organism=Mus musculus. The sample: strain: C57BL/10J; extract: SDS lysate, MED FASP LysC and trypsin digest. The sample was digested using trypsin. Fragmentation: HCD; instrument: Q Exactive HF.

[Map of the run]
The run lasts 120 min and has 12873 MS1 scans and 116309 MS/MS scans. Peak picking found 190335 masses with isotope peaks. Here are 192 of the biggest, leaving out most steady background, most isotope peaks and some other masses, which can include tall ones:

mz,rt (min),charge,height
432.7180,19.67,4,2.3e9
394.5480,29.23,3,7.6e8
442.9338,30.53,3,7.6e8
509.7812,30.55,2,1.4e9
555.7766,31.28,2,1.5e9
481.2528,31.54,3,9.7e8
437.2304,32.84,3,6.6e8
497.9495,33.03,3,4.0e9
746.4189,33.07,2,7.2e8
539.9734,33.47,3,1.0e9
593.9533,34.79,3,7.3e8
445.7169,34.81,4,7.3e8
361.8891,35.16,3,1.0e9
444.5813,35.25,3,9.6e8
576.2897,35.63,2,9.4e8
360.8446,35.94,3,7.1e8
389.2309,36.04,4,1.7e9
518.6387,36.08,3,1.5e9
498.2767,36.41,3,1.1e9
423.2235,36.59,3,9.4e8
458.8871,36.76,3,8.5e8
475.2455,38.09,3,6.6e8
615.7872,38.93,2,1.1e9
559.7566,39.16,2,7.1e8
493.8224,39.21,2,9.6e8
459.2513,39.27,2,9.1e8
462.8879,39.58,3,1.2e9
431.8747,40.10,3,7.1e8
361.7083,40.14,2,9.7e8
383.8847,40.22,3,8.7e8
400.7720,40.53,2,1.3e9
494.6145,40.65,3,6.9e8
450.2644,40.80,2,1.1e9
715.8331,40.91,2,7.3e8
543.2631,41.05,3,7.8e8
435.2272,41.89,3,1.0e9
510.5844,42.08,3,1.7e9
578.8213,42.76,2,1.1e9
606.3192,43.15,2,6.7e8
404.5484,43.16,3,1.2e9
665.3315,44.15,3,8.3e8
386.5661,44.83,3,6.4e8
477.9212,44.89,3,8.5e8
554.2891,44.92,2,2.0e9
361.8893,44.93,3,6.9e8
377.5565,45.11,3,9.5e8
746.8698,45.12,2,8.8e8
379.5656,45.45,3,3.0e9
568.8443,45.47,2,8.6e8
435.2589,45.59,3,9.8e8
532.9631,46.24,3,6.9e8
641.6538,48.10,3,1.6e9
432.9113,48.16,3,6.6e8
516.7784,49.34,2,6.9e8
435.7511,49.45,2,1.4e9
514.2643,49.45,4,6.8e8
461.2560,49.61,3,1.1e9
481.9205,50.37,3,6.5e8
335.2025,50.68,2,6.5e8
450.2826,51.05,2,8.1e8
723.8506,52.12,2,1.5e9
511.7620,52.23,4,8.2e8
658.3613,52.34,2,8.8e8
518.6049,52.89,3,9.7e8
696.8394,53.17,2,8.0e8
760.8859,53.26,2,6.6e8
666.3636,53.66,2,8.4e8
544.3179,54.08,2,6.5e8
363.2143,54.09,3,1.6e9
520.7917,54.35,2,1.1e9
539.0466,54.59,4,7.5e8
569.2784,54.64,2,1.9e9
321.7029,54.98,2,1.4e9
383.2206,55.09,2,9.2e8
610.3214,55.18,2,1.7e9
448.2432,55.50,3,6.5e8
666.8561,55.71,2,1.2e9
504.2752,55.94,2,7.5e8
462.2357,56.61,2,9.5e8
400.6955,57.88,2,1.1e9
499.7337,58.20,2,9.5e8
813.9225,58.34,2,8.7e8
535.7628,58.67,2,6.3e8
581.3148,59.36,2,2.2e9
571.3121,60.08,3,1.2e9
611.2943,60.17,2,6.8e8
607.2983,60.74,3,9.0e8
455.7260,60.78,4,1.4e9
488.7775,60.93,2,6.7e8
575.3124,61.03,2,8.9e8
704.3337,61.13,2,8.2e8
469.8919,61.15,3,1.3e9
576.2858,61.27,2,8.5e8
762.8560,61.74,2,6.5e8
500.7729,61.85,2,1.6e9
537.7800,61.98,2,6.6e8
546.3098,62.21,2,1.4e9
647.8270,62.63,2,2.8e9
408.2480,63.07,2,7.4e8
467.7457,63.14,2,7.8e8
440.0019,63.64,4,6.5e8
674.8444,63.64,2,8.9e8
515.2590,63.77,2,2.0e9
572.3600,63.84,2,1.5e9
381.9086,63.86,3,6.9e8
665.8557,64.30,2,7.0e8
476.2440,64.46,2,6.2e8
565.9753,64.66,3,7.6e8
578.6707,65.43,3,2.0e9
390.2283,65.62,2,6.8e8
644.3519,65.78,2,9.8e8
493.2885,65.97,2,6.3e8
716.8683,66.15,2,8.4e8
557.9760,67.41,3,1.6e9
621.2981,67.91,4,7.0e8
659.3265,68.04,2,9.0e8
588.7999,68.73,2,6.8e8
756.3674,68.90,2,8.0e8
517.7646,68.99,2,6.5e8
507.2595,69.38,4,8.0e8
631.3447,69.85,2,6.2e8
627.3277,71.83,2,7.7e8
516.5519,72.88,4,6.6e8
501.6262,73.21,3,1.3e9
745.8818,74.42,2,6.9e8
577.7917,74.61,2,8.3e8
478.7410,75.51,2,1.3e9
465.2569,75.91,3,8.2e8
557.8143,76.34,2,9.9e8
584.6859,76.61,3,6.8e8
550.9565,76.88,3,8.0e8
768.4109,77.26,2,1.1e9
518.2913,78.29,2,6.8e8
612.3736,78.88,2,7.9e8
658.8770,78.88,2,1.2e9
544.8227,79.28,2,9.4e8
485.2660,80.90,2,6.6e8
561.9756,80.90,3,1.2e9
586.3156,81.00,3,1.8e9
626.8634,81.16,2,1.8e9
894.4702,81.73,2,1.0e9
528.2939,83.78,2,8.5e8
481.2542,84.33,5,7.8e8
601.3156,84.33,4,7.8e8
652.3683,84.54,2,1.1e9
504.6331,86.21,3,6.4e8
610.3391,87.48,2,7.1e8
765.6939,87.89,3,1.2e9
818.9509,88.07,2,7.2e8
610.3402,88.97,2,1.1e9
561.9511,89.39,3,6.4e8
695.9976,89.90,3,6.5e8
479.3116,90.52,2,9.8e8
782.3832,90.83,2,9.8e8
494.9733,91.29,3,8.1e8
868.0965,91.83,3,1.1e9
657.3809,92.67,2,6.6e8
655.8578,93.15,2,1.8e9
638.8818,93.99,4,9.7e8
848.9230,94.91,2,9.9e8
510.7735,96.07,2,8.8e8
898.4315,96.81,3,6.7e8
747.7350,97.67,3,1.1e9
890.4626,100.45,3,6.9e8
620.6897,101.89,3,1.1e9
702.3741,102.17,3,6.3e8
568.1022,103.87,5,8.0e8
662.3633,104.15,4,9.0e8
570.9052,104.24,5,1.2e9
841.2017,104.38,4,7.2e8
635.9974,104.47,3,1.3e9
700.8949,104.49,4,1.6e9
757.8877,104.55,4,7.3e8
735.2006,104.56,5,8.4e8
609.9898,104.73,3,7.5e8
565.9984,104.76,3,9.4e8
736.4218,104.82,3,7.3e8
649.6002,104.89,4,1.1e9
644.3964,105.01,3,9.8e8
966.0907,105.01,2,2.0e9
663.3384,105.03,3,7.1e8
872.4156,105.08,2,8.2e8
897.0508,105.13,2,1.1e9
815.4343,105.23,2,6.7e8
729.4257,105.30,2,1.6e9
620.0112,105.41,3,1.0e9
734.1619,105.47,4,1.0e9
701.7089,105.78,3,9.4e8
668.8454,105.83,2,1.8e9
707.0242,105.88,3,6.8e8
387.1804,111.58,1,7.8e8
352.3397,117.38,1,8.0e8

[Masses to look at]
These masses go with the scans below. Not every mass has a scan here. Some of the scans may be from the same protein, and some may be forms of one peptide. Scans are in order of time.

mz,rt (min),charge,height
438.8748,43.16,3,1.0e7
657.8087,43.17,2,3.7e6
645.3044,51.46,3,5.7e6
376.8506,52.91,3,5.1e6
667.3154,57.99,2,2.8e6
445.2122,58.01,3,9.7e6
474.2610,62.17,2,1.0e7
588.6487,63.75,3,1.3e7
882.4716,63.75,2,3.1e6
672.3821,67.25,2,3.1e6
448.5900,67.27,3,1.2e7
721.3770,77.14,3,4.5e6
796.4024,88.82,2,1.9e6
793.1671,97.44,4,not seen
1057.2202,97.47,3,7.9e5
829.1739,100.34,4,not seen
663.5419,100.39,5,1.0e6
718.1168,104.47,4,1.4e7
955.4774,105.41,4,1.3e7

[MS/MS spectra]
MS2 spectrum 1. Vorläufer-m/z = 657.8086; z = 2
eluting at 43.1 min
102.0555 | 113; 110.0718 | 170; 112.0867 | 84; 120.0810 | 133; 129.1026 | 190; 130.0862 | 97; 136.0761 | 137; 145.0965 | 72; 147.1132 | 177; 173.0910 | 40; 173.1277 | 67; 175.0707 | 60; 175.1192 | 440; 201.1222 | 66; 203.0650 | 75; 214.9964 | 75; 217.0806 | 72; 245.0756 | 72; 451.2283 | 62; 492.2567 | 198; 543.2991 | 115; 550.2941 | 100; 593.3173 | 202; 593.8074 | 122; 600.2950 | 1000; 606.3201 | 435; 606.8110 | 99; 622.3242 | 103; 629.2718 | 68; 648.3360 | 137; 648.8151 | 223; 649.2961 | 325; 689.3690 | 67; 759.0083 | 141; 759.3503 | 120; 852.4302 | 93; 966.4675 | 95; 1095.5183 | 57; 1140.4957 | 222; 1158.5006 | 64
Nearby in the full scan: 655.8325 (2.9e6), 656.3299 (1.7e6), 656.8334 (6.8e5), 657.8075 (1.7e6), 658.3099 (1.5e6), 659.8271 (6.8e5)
Top hit: DSENYRVFER (0.99)
Source protein: Endoplasmic reticulum resident protein 44 (Erp44, Q9D1Q6)
Labelled peaks:
y9++: 600.2950
y1: 175.1192
parent-NH3++: 649.2961
b9: 1140.4957
y7++: 492.2567
imm Y: 136.0761
imm F: 120.0810
imm E: 102.0555
y4: 550.2941
y7-NH3: 966.4675
y6-NH3: 852.4302
imm R-NH3: 112.0867
b2: 203.0650
int(SE): 217.0806
y5-NH3: 689.3690
y3: 451.2283
a2: 175.0707
y8-NH3: 1095.5183

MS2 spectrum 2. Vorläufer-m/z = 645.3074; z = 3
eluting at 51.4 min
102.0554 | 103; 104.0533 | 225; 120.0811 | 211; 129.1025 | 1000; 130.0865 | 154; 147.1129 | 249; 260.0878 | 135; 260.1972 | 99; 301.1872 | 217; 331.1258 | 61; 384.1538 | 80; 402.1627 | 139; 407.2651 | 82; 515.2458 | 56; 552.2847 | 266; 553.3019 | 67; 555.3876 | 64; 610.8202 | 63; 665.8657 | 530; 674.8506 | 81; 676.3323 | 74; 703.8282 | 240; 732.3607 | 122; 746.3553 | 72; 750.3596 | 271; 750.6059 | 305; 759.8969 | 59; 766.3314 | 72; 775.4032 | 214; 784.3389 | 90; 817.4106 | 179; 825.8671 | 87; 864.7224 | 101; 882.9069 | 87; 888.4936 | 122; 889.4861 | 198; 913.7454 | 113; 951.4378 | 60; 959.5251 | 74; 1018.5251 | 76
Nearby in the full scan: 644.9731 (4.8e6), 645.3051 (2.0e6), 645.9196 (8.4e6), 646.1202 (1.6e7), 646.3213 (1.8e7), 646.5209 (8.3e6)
Top hit: AMHQSQTMEGCSSPIVVK at M+1 (0.90)
Source protein: CUGBP Elav-like family member 2 (Celf2, Q9Z0H4)
Labelled peaks:
y1-H2O: 129.1025
y1: 147.1129
imm M: 104.0533
y9: 889.4861
y1-NH3: 130.0865
imm E: 102.0554
b7: 784.3389
y10: 1018.5251
b7-H2O: 766.3314
y5: 555.3876

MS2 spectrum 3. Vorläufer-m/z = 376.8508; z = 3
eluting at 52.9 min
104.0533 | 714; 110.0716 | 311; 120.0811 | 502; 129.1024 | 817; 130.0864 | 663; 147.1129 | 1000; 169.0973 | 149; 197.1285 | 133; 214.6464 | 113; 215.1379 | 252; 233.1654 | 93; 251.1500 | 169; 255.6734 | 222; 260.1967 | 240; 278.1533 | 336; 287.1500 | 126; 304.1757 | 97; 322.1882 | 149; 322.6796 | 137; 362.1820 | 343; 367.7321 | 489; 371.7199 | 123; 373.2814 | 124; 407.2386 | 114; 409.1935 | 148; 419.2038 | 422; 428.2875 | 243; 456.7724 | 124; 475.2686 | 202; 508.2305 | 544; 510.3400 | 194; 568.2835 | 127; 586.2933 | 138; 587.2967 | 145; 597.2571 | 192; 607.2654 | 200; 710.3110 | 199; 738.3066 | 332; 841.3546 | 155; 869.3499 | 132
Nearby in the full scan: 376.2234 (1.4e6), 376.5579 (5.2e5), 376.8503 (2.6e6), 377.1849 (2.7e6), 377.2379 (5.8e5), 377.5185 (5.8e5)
Top hit: LFRN[Deamidated]GMMMK (0.95)
Source protein: Endoplasmic reticulum resident protein 44 (Erp44, Q9D1Q6)
Labelled peaks:
y1: 147.1129
y1-H2O: 129.1024
imm M: 104.0533
y1-NH3: 130.0864
y8++: 508.2305
imm F: 120.0811
int(FRN[Deamidated]): 419.2038
y2: 278.1533
y5: 597.2571
y3: 409.1935
a2: 233.1654

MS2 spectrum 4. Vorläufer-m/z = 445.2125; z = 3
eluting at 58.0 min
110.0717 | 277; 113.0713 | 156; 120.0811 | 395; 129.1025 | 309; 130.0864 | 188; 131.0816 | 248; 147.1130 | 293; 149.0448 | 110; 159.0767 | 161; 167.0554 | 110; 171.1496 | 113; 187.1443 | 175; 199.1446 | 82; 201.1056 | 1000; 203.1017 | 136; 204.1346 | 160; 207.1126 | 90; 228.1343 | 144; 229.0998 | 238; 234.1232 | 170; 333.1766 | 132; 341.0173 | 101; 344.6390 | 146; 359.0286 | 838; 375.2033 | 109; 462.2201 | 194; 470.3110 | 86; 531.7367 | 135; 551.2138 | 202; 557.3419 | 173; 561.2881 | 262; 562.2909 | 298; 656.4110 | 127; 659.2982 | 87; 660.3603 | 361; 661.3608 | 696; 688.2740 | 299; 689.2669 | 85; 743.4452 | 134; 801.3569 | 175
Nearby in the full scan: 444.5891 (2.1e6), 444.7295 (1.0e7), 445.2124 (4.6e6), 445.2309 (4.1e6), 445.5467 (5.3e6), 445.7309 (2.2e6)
Top hit: GTINFLHADCDK (0.99)
Source protein: Endoplasmic reticulum resident protein 44 (Erp44, Q9D1Q6)
Labelled peaks:
imm F: 120.0811
y1-H2O: 129.1025
y6: 688.2740
y1: 147.1130
imm H: 110.0717
a2: 131.0816
y5: 551.2138
y1-NH3: 130.0864
y7: 801.3569
b2: 159.0767
y6++: 344.6390
y9++: 531.7367
int(INF): 375.2033

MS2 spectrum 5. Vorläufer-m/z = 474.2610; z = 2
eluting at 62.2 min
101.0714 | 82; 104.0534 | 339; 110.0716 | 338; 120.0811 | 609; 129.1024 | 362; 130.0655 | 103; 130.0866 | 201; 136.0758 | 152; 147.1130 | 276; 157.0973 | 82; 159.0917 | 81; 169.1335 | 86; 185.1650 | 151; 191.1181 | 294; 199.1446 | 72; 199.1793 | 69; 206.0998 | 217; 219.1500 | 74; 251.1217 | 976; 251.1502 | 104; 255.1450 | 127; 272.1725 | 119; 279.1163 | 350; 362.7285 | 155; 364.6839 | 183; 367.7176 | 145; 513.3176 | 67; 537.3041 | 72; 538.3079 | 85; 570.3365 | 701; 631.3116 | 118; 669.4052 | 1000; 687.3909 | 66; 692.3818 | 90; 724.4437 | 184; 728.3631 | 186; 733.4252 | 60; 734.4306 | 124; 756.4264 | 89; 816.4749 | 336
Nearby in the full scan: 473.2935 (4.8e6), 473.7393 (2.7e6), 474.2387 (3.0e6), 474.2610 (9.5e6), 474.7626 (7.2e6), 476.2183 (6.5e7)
Top hit: MFVGQIPR (0.99)
Source protein: CUGBP Elav-like family member 2 (Celf2, Q9Z0H4)
Labelled peaks:
y6: 669.4052
a2: 251.1217
y5: 570.3365
imm F: 120.0811
int(VG-CO): 129.1024
b2: 279.1163
imm M: 104.0534
y7: 816.4749
y2-NH3: 255.1450
y2: 272.1725
imm Q: 101.0714
int(VG): 157.0973
y4: 513.3176

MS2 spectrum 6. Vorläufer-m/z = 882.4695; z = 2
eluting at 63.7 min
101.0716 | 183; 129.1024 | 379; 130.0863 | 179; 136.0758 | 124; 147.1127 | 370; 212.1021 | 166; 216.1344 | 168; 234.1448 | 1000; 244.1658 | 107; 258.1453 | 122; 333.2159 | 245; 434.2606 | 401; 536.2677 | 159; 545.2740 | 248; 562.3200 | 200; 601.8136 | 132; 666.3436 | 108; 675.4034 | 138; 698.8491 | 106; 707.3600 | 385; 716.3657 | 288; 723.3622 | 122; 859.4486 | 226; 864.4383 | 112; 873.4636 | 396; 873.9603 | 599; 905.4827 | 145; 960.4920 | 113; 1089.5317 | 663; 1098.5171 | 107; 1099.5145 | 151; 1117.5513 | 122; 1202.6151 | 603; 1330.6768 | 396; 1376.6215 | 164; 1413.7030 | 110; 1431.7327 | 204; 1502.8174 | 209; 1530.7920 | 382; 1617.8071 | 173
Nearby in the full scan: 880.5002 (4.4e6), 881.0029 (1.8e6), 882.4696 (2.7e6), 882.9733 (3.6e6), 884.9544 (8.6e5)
Top hit: GLQERFQTEIQTVSK (0.99)
Source protein: Aspartate--tRNA ligase, cytoplasmic (Dars1, Q922B2)
Labelled peaks:
y2: 234.1448
b9: 1089.5317
b10: 1202.6151
parent-NH3++: 873.9603
y4: 434.2606
parent-H2O++: 873.4636
b11: 1330.6768
b12-H2O++: 707.3600
b13: 1530.7920
y1-H2O: 129.1024
y1: 147.1127
b12++: 716.3657
b9++: 545.2740
y3: 333.2159
b7: 859.4486
b12: 1431.7327
y5: 562.3200
imm Q: 101.0716
y1-NH3: 130.0863
y2-H2O: 216.1344
b9-H2O++: 536.2677
y6: 675.4034
b10++: 601.8136
b8: 960.4920
b12-H2O: 1413.7030

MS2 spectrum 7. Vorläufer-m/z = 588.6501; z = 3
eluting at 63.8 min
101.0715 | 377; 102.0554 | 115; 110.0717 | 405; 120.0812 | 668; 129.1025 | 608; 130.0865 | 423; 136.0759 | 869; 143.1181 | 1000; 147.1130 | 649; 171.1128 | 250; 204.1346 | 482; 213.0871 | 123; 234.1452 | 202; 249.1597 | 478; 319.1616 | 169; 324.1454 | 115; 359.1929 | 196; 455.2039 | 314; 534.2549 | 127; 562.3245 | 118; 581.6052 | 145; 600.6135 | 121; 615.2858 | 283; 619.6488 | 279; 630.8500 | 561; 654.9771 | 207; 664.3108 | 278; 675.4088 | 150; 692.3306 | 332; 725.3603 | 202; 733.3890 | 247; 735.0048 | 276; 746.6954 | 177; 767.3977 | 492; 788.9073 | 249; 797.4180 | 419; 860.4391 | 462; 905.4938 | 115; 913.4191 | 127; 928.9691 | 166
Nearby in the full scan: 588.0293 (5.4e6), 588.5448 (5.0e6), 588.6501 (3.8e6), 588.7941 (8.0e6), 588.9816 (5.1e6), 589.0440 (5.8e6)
The same neutral mass as scan 6, in a different charge state and at about the same time. Recurring here: that scan's y1, y2, y5 and y6.
Top hit: GLQERFQTEIQTVSK (0.99)
Source protein: Aspartate--tRNA ligase, cytoplasmic (Dars1, Q922B2)
Labelled peaks:
a2: 143.1181
imm F: 120.0812
y1: 147.1130
y1-H2O: 129.1025
y1-NH3: 130.0865
y13++: 797.4180
imm Q: 101.0715
b2: 171.1128
y13-NH3++: 788.9073
y12++: 733.3890
y2: 234.1452
y6: 675.4088
y5: 562.3245
y8: 905.4938
imm E: 102.0554

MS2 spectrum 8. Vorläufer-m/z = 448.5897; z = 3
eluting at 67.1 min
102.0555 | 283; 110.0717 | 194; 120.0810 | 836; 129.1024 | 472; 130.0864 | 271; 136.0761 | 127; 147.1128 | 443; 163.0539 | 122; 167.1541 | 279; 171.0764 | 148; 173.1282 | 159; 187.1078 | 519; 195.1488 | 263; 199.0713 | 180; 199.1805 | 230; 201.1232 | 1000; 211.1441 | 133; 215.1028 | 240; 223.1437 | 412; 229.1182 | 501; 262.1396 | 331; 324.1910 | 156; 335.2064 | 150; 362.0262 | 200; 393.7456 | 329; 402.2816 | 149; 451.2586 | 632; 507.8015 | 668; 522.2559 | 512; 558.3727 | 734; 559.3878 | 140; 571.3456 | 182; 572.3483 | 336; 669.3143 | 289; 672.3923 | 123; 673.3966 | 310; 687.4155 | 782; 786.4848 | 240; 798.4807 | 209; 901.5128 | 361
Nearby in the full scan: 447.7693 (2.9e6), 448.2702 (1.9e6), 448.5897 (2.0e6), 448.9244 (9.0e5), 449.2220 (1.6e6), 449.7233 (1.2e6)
Top hit: ESIIDVEGVVRK (0.99)
Source protein: Aspartate--tRNA ligase, cytoplasmic (Dars1, Q922B2)
Labelled peaks:
y6: 687.4155
y5: 558.3727
y9++: 507.8015
y8++: 451.2586
y1-H2O: 129.1024
y1: 147.1128
y8: 901.5128
y7++: 393.7456
a1: 102.0555
y1-NH3: 130.0864
y7: 786.4848
b2-H2O: 199.0713
y6-H2O++: 335.2064
y3: 402.2816

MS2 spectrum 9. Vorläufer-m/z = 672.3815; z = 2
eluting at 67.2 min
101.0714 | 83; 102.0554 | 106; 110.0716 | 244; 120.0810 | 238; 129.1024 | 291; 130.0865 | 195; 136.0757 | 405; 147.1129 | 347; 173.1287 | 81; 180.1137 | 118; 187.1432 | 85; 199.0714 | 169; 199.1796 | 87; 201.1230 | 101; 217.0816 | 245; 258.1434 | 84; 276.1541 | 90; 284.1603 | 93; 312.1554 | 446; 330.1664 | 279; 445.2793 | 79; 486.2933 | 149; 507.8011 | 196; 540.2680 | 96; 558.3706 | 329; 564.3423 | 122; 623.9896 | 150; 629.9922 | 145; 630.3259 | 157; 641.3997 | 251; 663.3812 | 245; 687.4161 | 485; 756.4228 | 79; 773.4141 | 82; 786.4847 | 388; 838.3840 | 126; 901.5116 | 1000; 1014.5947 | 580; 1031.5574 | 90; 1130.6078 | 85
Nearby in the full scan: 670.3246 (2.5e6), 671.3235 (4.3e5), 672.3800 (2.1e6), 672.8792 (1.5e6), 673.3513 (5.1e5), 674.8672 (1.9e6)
The same neutral mass as scan 8, at another charge and at about the same time. Shared peaks include that scan's y1, y5, y6, y7, y8 and y9++.
Top hit: ESIIDVEGVVRK (0.99)
Source protein: Aspartate--tRNA ligase, cytoplasmic (Dars1, Q922B2)
Labelled peaks:
y8: 901.5116
y9: 1014.5947
y6: 687.4161
b3-H2O: 312.1554
y7: 786.4847
y1: 147.1129
y5: 558.3706
y1-H2O: 129.1024
b3: 330.1664
parent-H2O++: 663.3812
b2: 217.0816
y9++: 507.8011
y1-NH3: 130.0865
b2-H2O: 199.0714
y10++: 564.3423
a1: 102.0554
int(SI): 201.1230
b5-H2O: 540.2680
int(SI-CO): 173.1287

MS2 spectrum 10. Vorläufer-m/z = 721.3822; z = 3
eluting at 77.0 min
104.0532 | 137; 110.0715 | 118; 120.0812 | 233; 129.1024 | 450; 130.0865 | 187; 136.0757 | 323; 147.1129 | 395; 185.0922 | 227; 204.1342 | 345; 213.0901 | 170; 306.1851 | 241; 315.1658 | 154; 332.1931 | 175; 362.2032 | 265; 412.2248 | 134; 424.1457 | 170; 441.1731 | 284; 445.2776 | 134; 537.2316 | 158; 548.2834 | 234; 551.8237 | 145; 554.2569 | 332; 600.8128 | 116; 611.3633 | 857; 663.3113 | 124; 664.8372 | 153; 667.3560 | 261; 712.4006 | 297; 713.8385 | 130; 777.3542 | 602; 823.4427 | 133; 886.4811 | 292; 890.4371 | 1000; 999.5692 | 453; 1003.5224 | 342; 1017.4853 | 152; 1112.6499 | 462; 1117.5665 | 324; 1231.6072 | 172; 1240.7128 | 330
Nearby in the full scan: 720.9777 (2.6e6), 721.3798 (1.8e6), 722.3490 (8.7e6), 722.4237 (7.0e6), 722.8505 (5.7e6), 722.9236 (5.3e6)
Top hit: YPLAVRPFYTMPDPRNPK (0.60)
Source protein: Aspartate--tRNA ligase, cytoplasmic (Dars1, Q922B2), if the peptide is right
Labelled peaks:
y5: 611.3633
y1-H2O: 129.1024
y1: 147.1129
imm Y: 136.0757
y5++: 306.1851
imm F: 120.0812
y1-NH3: 130.0865
imm M: 104.0532
y7++: 412.2248
y7: 823.4427
Probable co-eluting peptide: DPNNLLNDWSQK (2+), giving y3 362.2032, b4 441.1731, y4 548.2834, b5 554.2569, y5 663.3113, y6 777.3542, y7 890.4371, y8 1003.5224, y9 1117.5665, y10 1231.6072

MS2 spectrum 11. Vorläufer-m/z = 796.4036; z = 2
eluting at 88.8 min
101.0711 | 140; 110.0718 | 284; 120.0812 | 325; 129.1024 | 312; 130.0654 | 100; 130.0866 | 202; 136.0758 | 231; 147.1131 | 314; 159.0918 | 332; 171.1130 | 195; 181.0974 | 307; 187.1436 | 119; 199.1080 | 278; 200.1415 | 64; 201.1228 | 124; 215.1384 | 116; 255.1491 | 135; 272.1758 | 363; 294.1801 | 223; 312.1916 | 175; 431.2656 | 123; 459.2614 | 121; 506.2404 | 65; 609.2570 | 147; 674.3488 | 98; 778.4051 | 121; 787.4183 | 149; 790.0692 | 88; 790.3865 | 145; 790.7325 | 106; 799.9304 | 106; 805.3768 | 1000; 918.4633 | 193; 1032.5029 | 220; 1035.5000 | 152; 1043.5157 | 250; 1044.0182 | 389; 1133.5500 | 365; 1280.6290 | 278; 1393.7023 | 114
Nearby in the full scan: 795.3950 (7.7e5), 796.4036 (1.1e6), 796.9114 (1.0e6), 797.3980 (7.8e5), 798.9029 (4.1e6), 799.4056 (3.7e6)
Top hit: PTLFTNIPVTCEEK (0.99)
Source protein: Trafficking protein particle complex subunit 13 (Trappc13, Q3TIR1)
Labelled peaks:
y7: 805.3768
y10: 1133.5500
imm F: 120.0812
y1: 147.1131
y1-H2O: 129.1024
b2-H2O: 181.0974
b2: 199.1080
y11: 1280.6290
b3-H2O: 294.1801
y9: 1032.5029
y1-NH3: 130.0866
a2: 171.1130
y8: 918.4633
b3: 312.1916
y5: 609.2570
int(VT): 201.1228
a4: 431.2656
b4: 459.2614
int(TL-CO): 187.1436
int(TL): 215.1384
y12: 1393.7023
b6: 674.3488

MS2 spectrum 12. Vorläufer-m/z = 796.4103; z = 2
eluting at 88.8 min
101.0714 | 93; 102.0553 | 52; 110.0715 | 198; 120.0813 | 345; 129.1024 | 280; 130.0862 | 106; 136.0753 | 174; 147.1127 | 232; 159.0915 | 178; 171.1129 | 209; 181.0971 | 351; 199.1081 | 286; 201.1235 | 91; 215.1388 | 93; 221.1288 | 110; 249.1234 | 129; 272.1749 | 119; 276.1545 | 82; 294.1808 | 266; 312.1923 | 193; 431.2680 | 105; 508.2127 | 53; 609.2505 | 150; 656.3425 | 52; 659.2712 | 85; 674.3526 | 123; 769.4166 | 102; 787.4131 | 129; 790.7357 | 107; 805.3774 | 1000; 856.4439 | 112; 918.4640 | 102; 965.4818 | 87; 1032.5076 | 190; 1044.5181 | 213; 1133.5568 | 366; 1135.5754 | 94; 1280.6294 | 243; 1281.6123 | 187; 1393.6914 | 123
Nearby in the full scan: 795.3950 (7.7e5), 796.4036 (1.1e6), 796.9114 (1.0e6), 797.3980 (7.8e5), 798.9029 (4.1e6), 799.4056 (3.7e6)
The same precursor as scan 11 and at about the same time. Shared peaks include that scan's y1, y5, y7, y8, y9, y10, y11 and y12.
Top hit: PTLFTNIPVTCEEK (0.99)
Source protein: Trafficking protein particle complex subunit 13 (Trappc13, Q3TIR1)
Labelled peaks:
y7: 805.3774
y10: 1133.5568
b2-H2O: 181.0971
imm F: 120.0813
b2: 199.1081
y1-H2O: 129.1024
b3-H2O: 294.1808
y11: 1280.6294
y1: 147.1127
a2: 171.1129
b3: 312.1923
y9: 1032.5076
y5: 609.2505
parent-H2O++: 787.4131
int(FT): 249.1234
y12: 1393.6914
b6: 674.3526
int(FT-CO): 221.1288
y1-NH3: 130.0862
b7-H2O: 769.4166
y8: 918.4640
int(TL): 215.1388
int(VT): 201.1235
int(PVTCEE): 659.2712
y2: 276.1545
y4: 508.2127
imm E: 102.0553
b6-H2O: 656.3425

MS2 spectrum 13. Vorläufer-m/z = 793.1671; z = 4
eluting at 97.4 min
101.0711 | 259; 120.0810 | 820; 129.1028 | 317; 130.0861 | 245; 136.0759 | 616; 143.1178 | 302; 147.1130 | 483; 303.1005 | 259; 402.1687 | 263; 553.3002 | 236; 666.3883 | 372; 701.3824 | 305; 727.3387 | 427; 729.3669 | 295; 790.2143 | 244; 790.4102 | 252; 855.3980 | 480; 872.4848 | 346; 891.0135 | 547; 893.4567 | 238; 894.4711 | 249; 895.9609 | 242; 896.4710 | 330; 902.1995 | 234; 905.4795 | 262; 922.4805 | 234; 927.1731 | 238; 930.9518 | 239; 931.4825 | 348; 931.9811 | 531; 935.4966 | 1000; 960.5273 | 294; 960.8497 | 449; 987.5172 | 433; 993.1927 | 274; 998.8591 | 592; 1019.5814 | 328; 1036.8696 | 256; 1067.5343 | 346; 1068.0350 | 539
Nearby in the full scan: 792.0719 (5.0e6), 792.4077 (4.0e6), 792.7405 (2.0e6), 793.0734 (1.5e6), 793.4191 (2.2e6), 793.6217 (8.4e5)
Top hit: PASTPVIFAGGQAYTIQGQYAIPHPDQLTK (0.60)
Source protein: Poly(rC)-binding protein 3 (Pcbp3, P57722), if the peptide is right
Labelled peaks:
y8: 935.4966
imm F: 120.0810
imm Y: 136.0759
y1: 147.1130
b7: 666.3883
y16-H2O++: 896.4710
y1-H2O: 129.1028
y6: 701.3824
y16++: 905.4795
imm Q: 101.0711
y1-NH3: 130.0861
b6: 553.3002

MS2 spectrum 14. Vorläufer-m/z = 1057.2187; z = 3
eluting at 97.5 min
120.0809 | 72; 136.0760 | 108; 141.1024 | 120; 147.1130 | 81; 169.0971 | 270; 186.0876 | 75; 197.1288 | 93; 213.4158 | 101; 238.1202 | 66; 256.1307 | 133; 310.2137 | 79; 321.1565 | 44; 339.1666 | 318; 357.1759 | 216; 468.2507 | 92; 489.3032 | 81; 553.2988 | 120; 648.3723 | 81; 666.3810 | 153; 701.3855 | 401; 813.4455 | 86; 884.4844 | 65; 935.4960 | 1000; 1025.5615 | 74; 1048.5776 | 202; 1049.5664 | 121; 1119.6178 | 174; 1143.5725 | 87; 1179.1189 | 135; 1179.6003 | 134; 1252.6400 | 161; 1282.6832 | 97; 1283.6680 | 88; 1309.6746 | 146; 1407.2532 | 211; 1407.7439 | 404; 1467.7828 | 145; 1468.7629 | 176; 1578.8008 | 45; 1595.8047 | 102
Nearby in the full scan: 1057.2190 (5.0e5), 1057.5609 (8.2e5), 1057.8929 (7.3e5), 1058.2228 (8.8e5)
Top hit: PASTPVIFAGGQAYTIQGQYAIPHPDQLTK (0.99)
Source protein: Poly(rC)-binding protein 3 (Pcbp3, P57722)
Labelled peaks:
y8: 935.4960
y26++ isotope: 1407.7439
y6: 701.3855
b4-H2O: 339.1666
b2: 169.0971
b4: 357.1759
y26++: 1407.2532
y9: 1048.5776
y10: 1119.6178
y23++: 1252.6400
b7: 666.3810
y13: 1467.7828
y22++: 1179.1189
b13-H2O: 1179.6003
b3: 256.1307
b6: 553.2988
a2: 141.1024
imm Y: 136.0760
y14: 1595.8047
y11: 1282.6832
int(PV): 197.1288
y8++: 468.2507
b25++: 1283.6680
y21++: 1143.5725
b8: 813.4455
y1: 147.1130
b7-H2O: 648.3723
y4: 489.3032
int(PVI): 310.2137
int(GQ): 186.0876
imm F: 120.0809
b3-H2O: 238.1202
b9: 884.4844
y14-NH3: 1578.8008

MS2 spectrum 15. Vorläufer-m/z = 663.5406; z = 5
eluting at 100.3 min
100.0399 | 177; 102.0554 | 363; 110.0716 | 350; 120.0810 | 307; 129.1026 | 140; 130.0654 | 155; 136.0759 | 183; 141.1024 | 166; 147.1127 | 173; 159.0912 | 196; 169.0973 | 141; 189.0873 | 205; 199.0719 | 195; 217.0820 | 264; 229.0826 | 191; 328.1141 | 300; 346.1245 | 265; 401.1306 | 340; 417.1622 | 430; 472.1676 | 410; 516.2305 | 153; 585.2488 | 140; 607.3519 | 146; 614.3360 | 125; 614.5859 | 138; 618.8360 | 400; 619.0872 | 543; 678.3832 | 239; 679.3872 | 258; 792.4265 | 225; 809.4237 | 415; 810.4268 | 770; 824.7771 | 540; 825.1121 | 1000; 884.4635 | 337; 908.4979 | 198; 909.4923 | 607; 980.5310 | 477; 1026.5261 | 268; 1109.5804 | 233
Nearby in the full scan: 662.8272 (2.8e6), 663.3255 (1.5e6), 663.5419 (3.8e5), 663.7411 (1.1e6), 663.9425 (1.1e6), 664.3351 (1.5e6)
Top hit: [Acetyl]-GEGDAIWAPPILPHSTLGTLSHHPELHFGGK (0.90)
Source protein: Poly(rC)-binding protein 3 (Pcbp3, P57722)
Labelled peaks:
y23+++ isotope: 825.1121
y23+++: 824.7771
b5: 472.1676
imm E: 102.0554
imm H: 110.0716
b4: 401.1306
y8: 884.4635
imm F: 120.0810
y19++: 1026.5261
y22+++: 792.4265
imm W: 159.0912
b2: 229.0826
b1: 100.0399
y1: 147.1127
y1-H2O: 129.1026
b6: 585.2488
Probable co-eluting peptide: DTEAVMAFLEAK (2+), giving b2 217.0820, b3 346.1245, b4 417.1622, b5 516.2305, y6 678.3832, y7 809.4237, y8 908.4979

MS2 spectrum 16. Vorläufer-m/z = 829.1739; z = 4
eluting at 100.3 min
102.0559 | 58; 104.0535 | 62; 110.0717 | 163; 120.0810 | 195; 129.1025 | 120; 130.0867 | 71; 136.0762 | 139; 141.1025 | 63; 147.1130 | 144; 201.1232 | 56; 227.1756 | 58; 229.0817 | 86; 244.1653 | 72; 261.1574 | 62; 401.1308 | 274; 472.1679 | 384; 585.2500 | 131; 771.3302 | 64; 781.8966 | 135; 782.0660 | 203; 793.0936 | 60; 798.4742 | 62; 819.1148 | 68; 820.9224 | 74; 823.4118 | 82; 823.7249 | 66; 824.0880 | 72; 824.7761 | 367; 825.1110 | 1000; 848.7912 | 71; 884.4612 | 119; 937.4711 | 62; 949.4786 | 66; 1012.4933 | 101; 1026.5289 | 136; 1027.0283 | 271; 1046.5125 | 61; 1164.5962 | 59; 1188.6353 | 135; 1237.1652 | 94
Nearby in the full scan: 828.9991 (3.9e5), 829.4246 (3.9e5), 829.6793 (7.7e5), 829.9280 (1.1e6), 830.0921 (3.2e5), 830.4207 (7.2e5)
The same neutral mass as scan 15, at another charge and at about the same time. Shared peaks include that scan's b2, b4, b5, b6, y1, y8, y19++ and y23+++.
Top hit: [Acetyl]-GEGDAIWAPPILPHSTLGTLSHHPELHFGGK (0.90)
Source protein: Poly(rC)-binding protein 3 (Pcbp3, P57722)
Labelled peaks:
y23+++ isotope: 825.1110
b5: 472.1679
y23+++: 824.7761
b4: 401.1308
y19++ isotope: 1027.0283
imm F: 120.0810
imm H: 110.0717
y1: 147.1130
y19++: 1026.5289
b6: 585.2500
y1-H2O: 129.1025
y8: 884.4612
b2: 229.0817
y1-NH3: 130.0867
b7: 771.3302
y3: 261.1574
imm E: 102.0559

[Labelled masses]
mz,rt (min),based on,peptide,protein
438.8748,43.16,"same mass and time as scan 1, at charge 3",DSENYRVFER,Erp44
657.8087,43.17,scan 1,DSENYRVFER,Erp44
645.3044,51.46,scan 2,AMHQSQTMEGCSSPIVVK at M+1,Celf2
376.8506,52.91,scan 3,LFRN[Deamidated]GMMMK,Erp44
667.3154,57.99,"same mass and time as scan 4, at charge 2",GTINFLHADCDK,Erp44
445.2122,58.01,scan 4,GTINFLHADCDK,Erp44
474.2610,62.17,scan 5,MFVGQIPR,Celf2
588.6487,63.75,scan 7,GLQERFQTEIQTVSK,Dars1
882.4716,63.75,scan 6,GLQERFQTEIQTVSK,Dars1
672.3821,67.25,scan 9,ESIIDVEGVVRK,Dars1
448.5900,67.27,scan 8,ESIIDVEGVVRK,Dars1
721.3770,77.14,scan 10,YPLAVRPFYTMPDPRNPK (uncertain),"Dars1, if the peptide is right"
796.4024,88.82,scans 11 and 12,PTLFTNIPVTCEEK,Trappc13
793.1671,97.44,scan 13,PASTPVIFAGGQAYTIQGQYAIPHPDQLTK (uncertain),"Pcbp3, if the peptide is right"
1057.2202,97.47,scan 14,PASTPVIFAGGQAYTIQGQYAIPHPDQLTK,Pcbp3
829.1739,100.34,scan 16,[Acetyl]-GEGDAIWAPPILPHSTLGTLSHHPELHFGGK,Pcbp3
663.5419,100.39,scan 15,[Acetyl]-GEGDAIWAPPILPHSTLGTLSHHPELHFGGK,Pcbp3
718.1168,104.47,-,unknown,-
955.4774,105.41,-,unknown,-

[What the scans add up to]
- Scans 1, 3 and 4: 3 peptides of Endoplasmic reticulum resident protein 44 (Erp44, Q9D1Q6). These scans cover residues 112-120, 171-180 and 292-303 of its 406 residues.
- Scans 2 and 5: 2 peptides of CUGBP Elav-like family member 2 (Celf2, Q9Z0H4). These scans cover residues 42-49 and 191-208 of its 508 residues.
- Scans 6, 7, 8 and 9: 2 peptides of Aspartate--tRNA ligase, cytoplasmic (Dars1, Q922B2). These scans cover residues 111-122 and 316-330 of its 501 residues. Scan 10 may belong here too.
- Scans 14, 15 and 16: 2 peptides of Poly(rC)-binding protein 3 (Pcbp3, P57722). These scans cover residues 2-32 and 214-243 of its 371 residues. Scan 13 may belong here too.